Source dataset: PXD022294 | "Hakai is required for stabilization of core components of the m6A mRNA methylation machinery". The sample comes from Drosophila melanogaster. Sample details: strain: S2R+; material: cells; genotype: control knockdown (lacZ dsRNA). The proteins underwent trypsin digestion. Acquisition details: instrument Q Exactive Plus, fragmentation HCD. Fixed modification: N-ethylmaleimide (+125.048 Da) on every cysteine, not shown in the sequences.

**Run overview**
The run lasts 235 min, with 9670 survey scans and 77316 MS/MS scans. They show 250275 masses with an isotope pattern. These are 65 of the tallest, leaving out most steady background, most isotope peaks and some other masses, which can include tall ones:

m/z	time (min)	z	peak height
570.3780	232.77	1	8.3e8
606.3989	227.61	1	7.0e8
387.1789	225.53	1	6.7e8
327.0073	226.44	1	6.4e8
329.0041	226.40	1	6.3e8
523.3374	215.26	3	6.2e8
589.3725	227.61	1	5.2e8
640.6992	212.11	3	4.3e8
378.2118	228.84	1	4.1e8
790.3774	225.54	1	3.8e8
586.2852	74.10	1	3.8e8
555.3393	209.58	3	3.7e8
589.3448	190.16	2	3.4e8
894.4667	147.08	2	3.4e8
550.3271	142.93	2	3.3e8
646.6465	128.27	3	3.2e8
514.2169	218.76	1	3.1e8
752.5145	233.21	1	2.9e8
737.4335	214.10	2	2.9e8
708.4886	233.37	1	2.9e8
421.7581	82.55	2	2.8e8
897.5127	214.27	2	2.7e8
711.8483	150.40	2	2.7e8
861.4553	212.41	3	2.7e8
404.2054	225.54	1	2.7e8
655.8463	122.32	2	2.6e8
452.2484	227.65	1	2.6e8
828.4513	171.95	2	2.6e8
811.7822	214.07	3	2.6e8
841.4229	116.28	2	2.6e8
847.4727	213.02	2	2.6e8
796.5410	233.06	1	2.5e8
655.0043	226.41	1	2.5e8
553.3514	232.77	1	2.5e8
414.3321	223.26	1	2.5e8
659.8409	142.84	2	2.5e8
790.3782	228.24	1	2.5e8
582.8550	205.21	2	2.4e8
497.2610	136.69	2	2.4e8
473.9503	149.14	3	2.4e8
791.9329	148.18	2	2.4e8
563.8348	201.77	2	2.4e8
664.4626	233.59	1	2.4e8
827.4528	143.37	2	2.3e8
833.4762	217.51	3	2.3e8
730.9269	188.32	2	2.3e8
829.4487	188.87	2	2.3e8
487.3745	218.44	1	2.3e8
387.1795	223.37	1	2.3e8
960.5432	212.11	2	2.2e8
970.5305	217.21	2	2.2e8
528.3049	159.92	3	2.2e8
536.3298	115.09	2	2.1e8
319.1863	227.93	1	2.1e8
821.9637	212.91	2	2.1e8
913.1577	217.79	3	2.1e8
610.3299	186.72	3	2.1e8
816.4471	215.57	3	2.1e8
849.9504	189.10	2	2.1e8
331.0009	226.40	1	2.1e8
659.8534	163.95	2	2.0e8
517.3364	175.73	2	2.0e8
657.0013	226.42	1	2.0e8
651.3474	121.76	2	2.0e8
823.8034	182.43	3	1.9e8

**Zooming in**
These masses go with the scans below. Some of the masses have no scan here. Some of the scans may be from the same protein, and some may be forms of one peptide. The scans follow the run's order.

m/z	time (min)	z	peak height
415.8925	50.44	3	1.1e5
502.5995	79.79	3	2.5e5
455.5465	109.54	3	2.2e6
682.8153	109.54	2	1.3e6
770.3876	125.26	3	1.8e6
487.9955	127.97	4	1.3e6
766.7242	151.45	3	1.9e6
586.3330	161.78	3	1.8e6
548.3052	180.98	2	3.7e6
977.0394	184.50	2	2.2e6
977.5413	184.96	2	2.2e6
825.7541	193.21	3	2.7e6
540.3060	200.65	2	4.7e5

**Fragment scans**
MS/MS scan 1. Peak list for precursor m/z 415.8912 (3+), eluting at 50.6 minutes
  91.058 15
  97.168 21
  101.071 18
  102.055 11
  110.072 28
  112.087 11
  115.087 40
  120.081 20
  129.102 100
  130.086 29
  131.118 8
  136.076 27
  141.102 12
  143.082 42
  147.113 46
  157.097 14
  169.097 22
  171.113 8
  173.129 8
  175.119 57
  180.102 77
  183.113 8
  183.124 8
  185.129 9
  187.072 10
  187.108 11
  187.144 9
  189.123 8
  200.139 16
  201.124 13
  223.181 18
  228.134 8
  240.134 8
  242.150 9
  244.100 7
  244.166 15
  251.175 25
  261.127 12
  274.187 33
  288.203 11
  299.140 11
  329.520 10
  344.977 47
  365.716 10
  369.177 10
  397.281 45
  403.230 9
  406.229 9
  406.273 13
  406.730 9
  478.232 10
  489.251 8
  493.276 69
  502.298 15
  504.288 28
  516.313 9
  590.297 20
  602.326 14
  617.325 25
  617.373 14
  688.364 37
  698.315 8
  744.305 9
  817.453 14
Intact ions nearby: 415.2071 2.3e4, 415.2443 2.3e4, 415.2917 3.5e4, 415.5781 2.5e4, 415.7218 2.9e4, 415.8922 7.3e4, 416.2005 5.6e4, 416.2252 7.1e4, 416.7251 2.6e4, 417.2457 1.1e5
Peptide: IM(+15.99)PAAEIGGSKR - fairly confident, 90%
Peak assignments: 175.119 y1; 504.288 y5; 617.373 y6; 817.453 y8; 493.276 y10++; 261.127 b2; 102.055 E immonium; 112.087 R-NH3 immonium

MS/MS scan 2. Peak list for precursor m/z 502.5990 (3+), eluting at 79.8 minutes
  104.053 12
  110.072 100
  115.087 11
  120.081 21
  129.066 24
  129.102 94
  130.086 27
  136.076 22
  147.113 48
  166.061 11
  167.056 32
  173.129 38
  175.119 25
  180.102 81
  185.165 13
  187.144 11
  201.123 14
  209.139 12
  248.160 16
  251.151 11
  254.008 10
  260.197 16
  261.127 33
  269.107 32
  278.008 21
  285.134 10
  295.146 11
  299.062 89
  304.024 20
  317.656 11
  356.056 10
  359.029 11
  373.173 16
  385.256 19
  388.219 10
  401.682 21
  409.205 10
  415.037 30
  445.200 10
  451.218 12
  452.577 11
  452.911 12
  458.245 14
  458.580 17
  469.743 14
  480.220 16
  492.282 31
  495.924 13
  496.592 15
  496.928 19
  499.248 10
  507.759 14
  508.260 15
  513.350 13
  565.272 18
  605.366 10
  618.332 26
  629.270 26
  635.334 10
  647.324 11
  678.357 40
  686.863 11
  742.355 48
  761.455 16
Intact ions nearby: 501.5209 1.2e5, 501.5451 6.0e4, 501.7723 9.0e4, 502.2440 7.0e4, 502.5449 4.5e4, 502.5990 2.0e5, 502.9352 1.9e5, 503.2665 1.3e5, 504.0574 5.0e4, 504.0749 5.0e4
Peptide: HVNEHQGVLPFTK - confident, 99%
Peak assignments: 147.113 y1; 248.160 y2; 492.282 y4; 605.366 y5; 761.455 y7; 635.334 y11++; 480.220 b4; 373.173 b6++; 401.682 b7++; 451.218 b8++; 507.759 b9++; 129.102 y1-H2O; 130.086 y1-NH3; 499.248 b9-NH3++; 209.139 a2; 496.592 parent-H2O+++; 496.928 parent-NH3+++; 110.072 H immonium; 120.081 F immonium; 508.260 b9++ 13C

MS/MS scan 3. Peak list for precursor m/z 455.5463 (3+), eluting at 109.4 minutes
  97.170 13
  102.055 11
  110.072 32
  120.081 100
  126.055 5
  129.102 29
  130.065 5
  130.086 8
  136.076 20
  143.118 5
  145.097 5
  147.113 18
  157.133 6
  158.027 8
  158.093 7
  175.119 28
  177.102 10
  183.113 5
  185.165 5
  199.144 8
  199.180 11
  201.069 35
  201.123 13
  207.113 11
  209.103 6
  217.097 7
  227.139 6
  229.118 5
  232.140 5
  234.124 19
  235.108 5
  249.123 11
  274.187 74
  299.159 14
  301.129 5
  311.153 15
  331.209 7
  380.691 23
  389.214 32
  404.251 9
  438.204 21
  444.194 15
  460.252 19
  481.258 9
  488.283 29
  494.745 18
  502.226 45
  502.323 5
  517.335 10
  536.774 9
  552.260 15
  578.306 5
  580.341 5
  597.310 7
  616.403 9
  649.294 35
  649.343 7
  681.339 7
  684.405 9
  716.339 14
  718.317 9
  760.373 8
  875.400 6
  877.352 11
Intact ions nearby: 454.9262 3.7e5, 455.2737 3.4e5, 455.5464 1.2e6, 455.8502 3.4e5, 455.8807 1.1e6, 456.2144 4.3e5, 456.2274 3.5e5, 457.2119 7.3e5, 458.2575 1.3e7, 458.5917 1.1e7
Peptide: NFDLDYHEVGR - confident, 99%
Peak assignments: 175.119 y1; 232.140 y2; 331.209 y3; 460.252 y4; 597.310 y5; 299.159 y5++; 760.373 y6; 380.691 y6++; 875.400 y7; 438.204 y7++; 494.745 y8++; 552.260 y9++; 158.093 y1-NH3; 234.124 a2; 102.055 E immonium; 110.072 H immonium; 120.081 F immonium; 136.076 Y immonium

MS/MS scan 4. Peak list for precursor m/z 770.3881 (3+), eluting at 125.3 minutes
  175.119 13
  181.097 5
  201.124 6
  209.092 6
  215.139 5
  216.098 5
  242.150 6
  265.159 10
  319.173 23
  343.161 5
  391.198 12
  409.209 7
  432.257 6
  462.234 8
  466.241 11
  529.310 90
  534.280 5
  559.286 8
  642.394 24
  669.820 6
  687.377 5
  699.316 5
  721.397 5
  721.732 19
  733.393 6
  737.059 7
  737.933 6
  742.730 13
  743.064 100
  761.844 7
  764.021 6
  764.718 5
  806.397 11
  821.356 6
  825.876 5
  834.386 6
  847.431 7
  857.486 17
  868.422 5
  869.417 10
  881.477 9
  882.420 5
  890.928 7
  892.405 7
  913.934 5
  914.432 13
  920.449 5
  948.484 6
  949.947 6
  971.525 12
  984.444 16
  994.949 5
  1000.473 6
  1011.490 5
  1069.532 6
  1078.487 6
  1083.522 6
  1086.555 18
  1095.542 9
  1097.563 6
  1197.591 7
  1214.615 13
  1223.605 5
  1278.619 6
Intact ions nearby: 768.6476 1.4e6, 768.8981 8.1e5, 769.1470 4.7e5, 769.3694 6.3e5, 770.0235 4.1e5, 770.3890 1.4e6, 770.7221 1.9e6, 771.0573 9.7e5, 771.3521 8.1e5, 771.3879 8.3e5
Peptide: KDKFDVNTFQDNSQLPIGSR - confident, 99%
Peak assignments: 175.119 y1; 319.173 y3; 432.257 y4; 529.310 y5; 265.159 y5++; 642.394 y6; 857.486 y8; 971.525 y9; 1086.555 y10; 1214.615 y11; 733.393 b6; 847.431 b7; 948.484 b8; 1095.542 b9; 1223.605 b10; 669.820 b11++; 834.386 b14++; 890.928 b15++; 1069.532 y10-NH3; 1197.591 y11-NH3; 761.844 b13-NH3++; 825.876 b14-NH3++; 882.420 b15-NH3++; 764.718 parent-NH3+++; 216.098 internal-NT; 242.150 internal-QL; 391.198 internal-DKF; 462.234 internal-VNTF

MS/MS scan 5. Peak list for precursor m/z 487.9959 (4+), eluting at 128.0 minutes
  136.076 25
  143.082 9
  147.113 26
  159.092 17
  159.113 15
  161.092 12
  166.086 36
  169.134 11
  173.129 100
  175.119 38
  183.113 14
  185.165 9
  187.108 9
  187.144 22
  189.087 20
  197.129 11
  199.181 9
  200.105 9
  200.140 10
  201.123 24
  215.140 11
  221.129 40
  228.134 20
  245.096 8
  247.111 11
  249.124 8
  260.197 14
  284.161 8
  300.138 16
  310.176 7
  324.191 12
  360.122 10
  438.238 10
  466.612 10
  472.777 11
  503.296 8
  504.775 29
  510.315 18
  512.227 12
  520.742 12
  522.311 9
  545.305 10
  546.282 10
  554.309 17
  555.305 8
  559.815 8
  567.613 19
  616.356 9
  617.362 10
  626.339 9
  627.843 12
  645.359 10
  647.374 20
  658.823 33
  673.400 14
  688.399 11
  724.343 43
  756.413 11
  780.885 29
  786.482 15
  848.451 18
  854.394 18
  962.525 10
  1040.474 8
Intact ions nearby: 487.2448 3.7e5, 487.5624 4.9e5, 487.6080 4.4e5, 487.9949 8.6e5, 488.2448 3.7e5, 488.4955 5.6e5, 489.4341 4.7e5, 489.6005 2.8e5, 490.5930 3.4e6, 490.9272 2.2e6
Peptide: SISTLMANEHFHSIAYK - fairly confident, 90%
Peak assignments: 147.113 y1; 310.176 y2; 658.823 y11++; 724.343 y12++; 780.885 y13++; 201.123 b2; 183.113 b2-H2O; 173.129 a2; 136.076 Y immonium

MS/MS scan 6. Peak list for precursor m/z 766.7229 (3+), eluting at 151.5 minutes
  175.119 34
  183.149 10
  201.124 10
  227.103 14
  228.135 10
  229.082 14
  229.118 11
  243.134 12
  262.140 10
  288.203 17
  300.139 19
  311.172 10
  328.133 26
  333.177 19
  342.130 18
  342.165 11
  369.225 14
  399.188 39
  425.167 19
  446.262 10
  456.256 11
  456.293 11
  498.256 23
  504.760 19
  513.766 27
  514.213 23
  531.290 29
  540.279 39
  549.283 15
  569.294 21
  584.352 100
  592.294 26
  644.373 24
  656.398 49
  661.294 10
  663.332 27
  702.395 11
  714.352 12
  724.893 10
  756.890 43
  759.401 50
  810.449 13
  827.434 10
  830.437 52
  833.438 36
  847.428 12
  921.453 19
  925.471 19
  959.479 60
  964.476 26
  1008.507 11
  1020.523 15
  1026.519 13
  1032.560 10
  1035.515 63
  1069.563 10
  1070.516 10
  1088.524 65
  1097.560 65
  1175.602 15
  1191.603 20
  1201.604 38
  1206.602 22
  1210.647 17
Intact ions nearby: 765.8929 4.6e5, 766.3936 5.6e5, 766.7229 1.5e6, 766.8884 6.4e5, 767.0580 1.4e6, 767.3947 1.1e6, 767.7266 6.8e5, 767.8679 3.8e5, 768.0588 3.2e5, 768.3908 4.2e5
Peptide: RISVQPEDTALEEADLNELR - confident, 99%
Peak assignments: 175.119 y1; 288.203 y2; 531.290 y4; 644.373 y5; 759.401 y6; 830.437 y7; 959.479 y8; 1088.524 y9; 1201.604 y10; 456.293 b4; 584.352 b5; 810.449 b7; 925.471 b8; 1026.519 b9; 513.766 b9++; 1097.560 b10; 549.283 b10++; 1210.647 b11; 1070.516 y9-H2O; 1008.507 b9-H2O; 504.760 b9-H2O++; 540.279 b10-H2O++; 1069.563 a10; 201.124 internal-IS; 227.103 internal-PE; 228.135 internal-VQ; 229.118 internal-DL; 243.134 internal-LE; 342.130 internal-PED; 514.213 internal-PEDTA

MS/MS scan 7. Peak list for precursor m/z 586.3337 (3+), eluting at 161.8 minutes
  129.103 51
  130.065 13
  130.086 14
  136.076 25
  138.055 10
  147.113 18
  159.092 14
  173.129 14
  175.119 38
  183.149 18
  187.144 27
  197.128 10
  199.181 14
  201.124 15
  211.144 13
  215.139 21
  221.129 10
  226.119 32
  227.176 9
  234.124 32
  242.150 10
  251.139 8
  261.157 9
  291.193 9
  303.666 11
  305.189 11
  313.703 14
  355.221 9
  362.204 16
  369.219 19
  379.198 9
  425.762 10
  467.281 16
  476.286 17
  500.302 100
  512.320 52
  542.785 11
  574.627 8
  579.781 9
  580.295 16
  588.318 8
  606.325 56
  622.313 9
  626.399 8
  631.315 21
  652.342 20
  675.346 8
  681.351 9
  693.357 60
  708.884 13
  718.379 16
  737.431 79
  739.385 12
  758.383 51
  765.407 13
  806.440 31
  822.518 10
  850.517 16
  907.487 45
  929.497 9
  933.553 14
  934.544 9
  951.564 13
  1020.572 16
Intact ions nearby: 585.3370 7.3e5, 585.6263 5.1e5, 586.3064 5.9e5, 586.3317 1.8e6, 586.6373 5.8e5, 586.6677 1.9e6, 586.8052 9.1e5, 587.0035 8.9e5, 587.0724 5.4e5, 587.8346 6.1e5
Peptide: LRELPQITISPFTNK - fairly confident, 90%
Peak assignments: 147.113 y1; 261.157 y2; 362.204 y3; 606.325 y5; 303.666 y5++; 693.357 y6; 806.440 y7; 907.487 y8; 1020.572 y9; 512.320 b4; 305.189 b5++; 737.431 b6; 369.219 b6++; 850.517 b7; 425.762 b7++; 951.564 b8; 476.286 b8++; 129.103 y1-H2O; 130.086 y1-NH3; 588.318 y5-H2O; 675.346 y6-H2O; 933.553 b8-H2O; 934.544 b8-NH3; 467.281 b8-H2O++; 822.518 a7; 173.129 internal-IS-CO; 183.149 internal-LP-CO; 187.144 internal-IT-CO; 197.128 internal-IT-H2O; 201.124 internal-IS; 211.144 internal-LP; 215.139 internal-IT; 226.119 internal-PQ; 242.150 internal-QI

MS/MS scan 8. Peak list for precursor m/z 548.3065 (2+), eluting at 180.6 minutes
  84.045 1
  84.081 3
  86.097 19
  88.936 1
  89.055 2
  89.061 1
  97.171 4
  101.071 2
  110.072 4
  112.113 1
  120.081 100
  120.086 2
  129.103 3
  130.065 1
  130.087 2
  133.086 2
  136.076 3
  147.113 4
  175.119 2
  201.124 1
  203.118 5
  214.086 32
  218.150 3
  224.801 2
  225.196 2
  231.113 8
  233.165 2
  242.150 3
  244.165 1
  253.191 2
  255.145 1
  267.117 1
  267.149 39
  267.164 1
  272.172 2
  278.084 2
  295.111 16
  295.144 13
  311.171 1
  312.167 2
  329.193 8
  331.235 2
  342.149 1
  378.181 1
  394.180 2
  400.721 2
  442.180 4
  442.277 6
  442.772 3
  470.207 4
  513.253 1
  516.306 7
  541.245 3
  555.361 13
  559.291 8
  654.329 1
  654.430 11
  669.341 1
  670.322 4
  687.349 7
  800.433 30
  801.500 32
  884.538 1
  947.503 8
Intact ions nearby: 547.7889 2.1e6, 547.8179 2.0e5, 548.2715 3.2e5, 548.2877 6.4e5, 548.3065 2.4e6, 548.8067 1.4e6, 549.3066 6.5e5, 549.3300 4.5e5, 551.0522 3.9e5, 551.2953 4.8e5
Peptide: FM(+15.99)FVLLGPR - confident, 99%
Peak assignments: 175.119 y1; 272.172 y2; 329.193 y3; 442.277 y4; 555.361 y5; 654.430 y6; 801.500 y7; 295.111 b2; 442.180 b3; 541.245 b4; 654.329 b5; 255.145 y2-NH3; 312.167 y3-NH3; 884.538 y8-CH4SO; 231.113 b2-CH4SO; 378.181 b3-CH4SO; 267.117 a2; 513.253 a4; 516.306 parent-CH4SO++; 394.180 internal-M(+15.99)FV; 86.097 L/I immonium; 120.081 F immonium
Another precursor seems to contribute: FFLQCLAK (2+), giving 147.113 y1; 218.150 y2; 295.144 b2; 331.235 y3; 559.291 y4; 687.349 y5; 800.433 y6; 947.503 y7

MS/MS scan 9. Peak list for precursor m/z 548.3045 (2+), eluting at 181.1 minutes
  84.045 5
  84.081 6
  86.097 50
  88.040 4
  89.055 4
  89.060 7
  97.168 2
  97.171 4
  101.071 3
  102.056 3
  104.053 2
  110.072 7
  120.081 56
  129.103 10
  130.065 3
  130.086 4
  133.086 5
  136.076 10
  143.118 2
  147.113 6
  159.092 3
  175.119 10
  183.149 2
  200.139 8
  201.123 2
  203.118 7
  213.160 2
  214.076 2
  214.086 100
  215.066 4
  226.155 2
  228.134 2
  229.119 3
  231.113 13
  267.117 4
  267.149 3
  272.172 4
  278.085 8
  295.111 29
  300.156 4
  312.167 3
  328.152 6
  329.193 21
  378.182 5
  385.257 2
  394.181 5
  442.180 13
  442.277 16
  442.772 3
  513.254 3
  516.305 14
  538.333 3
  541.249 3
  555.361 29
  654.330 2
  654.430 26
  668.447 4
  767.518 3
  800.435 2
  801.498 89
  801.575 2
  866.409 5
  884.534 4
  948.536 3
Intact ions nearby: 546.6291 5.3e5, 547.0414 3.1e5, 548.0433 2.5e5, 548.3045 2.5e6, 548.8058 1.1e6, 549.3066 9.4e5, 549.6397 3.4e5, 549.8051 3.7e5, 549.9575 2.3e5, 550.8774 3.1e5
Same precursor as scan 8 and at about the same time. Recurring here: scan 8's b5, y1, y2, y3, y4, y5, y6 and y7.
Peptide: FM(+15.99)FVLLGPR - confident, 99%
Peak assignments: 175.119 y1; 272.172 y2; 329.193 y3; 442.277 y4; 555.361 y5; 654.430 y6; 801.498 y7; 948.536 y8; 295.111 b2; 442.180 b3; 541.249 b4; 654.330 b5; 312.167 y3-NH3; 538.333 y5-NH3; 884.534 y8-CH4SO; 231.113 b2-CH4SO; 378.182 b3-CH4SO; 267.117 a2; 513.254 a4; 516.305 parent-CH4SO++; 213.160 internal-VL; 394.181 internal-M(+15.99)FV; 86.097 L/I immonium; 104.053 M immonium; 120.081 F immonium

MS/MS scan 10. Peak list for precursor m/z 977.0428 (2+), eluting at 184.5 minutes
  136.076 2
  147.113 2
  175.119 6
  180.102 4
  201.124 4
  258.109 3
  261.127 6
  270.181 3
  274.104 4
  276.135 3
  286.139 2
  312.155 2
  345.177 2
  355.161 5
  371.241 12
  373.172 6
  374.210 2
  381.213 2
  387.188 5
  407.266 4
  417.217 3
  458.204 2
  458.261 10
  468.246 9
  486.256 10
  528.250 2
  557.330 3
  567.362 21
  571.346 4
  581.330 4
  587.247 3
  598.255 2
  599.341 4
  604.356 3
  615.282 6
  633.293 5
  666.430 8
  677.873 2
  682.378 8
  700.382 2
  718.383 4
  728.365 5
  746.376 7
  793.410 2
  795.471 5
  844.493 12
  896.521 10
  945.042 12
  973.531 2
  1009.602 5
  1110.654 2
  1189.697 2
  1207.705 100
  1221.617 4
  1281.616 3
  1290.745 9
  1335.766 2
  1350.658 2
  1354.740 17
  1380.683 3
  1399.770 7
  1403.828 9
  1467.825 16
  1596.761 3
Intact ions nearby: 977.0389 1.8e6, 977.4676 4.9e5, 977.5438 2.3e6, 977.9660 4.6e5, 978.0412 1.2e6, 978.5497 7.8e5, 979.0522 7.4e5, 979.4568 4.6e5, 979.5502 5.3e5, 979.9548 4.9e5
Peptide: LSEGVLM(+15.99)PTLTEVPVPVR - confident, 99%
Peak assignments: 175.119 y1; 371.241 y3; 567.362 y5; 666.430 y6; 795.471 y7; 896.521 y8; 1009.602 y9; 1110.654 y10; 1207.705 y11; 604.356 y11++; 1354.740 y12; 677.873 y12++; 1467.825 y13; 201.124 b2; 387.188 b4; 486.256 b5; 599.341 b6; 746.376 b7; 1189.697 y11-H2O; 1290.745 y12-CH4SO; 1403.828 y13-CH4SO; 312.155 b3-H2O; 468.246 b5-H2O; 581.330 b6-H2O; 682.378 b7-CH4SO; 728.365 b7-H2O; 458.261 a5; 571.346 a6; 718.383 a7; 945.042 parent-CH4SO++; 261.127 internal-LM(+15.99); 270.181 internal-GVL; 274.104 internal-SEG; 286.139 internal-EGV; 373.172 internal-SEGV; 417.217 internal-GVLM(+15.99)

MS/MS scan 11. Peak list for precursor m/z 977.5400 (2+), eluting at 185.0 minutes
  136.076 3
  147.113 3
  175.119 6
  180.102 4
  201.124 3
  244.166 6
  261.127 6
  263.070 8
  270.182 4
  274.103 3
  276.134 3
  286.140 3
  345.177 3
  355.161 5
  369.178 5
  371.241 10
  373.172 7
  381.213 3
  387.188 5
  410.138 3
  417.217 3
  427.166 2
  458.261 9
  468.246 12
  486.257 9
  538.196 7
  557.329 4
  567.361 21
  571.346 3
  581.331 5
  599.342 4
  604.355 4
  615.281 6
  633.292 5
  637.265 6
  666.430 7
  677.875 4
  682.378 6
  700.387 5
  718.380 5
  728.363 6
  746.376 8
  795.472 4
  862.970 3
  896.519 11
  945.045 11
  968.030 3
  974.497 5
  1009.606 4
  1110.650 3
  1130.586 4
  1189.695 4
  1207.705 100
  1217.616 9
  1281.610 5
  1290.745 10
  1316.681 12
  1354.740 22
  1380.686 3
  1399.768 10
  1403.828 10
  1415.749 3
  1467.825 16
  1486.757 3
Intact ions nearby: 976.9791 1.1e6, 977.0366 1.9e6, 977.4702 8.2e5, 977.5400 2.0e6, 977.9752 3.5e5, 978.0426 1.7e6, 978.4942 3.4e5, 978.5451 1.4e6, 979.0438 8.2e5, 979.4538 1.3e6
Peptide: LSEGVLM(+15.99)PTLTEVPVPVR isolated at M+1 - confident, 99%
Peak assignments: 175.119 y1; 371.241 y3; 567.361 y5; 666.430 y6; 795.472 y7; 896.519 y8; 1009.606 y9; 1110.650 y10; 1207.705 y11; 604.355 y11++; 1354.740 y12; 677.875 y12++; 1467.825 y13; 201.124 b2; 387.188 b4; 486.257 b5; 599.342 b6; 746.376 b7; 1189.695 y11-H2O; 1290.745 y12-CH4SO; 1403.828 y13-CH4SO; 369.178 b4-H2O; 468.246 b5-H2O; 581.331 b6-H2O; 682.378 b7-CH4SO; 728.363 b7-H2O; 458.261 a5; 571.346 a6; 718.380 a7; 945.045 parent-CH4SO++; 968.030 parent-H2O++; 261.127 internal-LM(+15.99); 270.182 internal-GVL; 274.103 internal-SEG; 286.140 internal-EGV; 373.172 internal-SEGV; 417.217 internal-GVLM(+15.99)

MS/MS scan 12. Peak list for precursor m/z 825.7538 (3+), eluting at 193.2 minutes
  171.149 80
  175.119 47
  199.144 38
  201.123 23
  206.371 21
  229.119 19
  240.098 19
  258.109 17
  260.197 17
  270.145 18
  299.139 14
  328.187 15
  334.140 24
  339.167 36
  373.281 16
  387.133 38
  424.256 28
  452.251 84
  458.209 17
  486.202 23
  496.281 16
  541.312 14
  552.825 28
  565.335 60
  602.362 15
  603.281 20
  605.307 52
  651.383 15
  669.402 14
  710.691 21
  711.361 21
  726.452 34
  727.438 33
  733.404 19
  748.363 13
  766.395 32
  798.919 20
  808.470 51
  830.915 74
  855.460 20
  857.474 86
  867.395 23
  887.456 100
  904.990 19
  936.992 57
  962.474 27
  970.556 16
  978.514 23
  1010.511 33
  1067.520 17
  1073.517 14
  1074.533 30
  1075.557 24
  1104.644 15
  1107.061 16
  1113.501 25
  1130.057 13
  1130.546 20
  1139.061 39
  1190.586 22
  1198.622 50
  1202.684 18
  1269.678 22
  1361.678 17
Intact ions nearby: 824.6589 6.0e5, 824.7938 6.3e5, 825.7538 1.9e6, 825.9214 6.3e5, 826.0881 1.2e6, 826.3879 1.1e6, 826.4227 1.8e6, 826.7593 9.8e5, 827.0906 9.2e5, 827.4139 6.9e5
Peptide: VVEQM(+15.99)VIEDLIDINDKPSVM(+15.99)R - confident, 99%
Peak assignments: 175.119 y1; 605.307 y5; 733.404 y6; 962.474 y8; 1075.557 y9; 1190.586 y10; 766.395 y13++; 830.915 y14++; 887.456 y15++; 936.992 y16++; 1010.511 y17++; 1074.533 y18++; 1139.061 y19++; 199.144 b2; 328.187 b3; 603.281 b5; 541.312 y5-CH4SO; 669.402 y6-CH4SO; 798.919 y14-CH4SO++; 855.460 y15-CH4SO++; 904.990 y16-CH4SO++; 978.514 y17-CH4SO++; 1107.061 y19-CH4SO++; 1130.057 y19-H2O++; 1130.546 y19-NH3++; 171.149 a2
Another precursor seems to contribute: SSLYCIPNTGDLLK (2+), giving 260.197 y2; 373.281 y3; 857.474 y8; 970.556 y9; 1198.622 y10; 1361.678 y11

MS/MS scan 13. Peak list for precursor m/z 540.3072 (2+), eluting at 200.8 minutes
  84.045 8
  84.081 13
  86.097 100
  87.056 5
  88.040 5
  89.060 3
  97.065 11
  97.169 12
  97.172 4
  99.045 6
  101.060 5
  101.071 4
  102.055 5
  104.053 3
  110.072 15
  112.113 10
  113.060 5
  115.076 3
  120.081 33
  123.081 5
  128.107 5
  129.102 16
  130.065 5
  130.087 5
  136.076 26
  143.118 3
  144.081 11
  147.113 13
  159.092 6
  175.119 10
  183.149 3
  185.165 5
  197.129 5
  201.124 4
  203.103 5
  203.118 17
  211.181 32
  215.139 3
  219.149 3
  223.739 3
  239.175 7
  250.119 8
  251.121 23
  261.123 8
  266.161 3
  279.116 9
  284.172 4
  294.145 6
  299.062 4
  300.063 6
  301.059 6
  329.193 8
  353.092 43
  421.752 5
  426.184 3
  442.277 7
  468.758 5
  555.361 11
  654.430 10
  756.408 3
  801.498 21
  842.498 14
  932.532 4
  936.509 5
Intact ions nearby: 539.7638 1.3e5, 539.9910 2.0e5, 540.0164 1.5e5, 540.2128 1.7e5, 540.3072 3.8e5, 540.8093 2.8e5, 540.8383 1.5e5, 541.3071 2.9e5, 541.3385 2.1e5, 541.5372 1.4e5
Against scan 9, this peptide measures about 15.99 Da lighter. The peaks in common include that scan's y1, y3, y4, y5, y6 and y7. Shifted by that mass: scan 9's b2 to 279.116, b3 to 426.184, y8 to 932.532.
Peptide: FMFVLLGPR - confident, 99%
Peak assignments: 175.119 y1; 329.193 y3; 442.277 y4; 555.361 y5; 654.430 y6; 801.498 y7; 932.532 y8; 279.116 b2; 426.184 b3; 251.121 a2; 86.097 L/I immonium; 104.053 M immonium; 120.081 F immonium

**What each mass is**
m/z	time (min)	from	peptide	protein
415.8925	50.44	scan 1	IM(+15.99)PAAEIGGSKR	Ae2
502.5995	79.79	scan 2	HVNEHQGVLPFTK	Ae2
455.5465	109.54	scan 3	NFDLDYHEVGR	Ae2
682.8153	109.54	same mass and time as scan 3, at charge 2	NFDLDYHEVGR	Ae2
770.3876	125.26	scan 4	KDKFDVNTFQDNSQLPIGSR	Ae2
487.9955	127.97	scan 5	SISTLMANEHFHSIAYK	Ae2
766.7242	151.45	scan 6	RISVQPEDTALEEADLNELR	Ae2
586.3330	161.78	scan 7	LRELPQITISPFTNK	Ae2
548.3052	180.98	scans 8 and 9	FM(+15.99)FVLLGPR	Ae2
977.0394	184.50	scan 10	LSEGVLM(+15.99)PTLTEVPVPVR	Ae2
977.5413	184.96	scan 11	LSEGVLM(+15.99)PTLTEVPVPVR isolated at M+1	Ae2
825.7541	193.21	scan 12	VVEQM(+15.99)VIEDLIDINDKPSVM(+15.99)R	Ae2
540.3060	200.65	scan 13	FMFVLLGPR	Ae2

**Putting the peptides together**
- Scans 1, 2, 3, 4, 5, 6, 7, 8, 9, 10, 11, 12 and 13: 10 peptides of Anion exchange protein (Ae2, Q9VT48). These scans cover residues 52-71, 193-212, 234-248, 336-356, 364-376, 465-476 and 535-589 of its 1268 residues.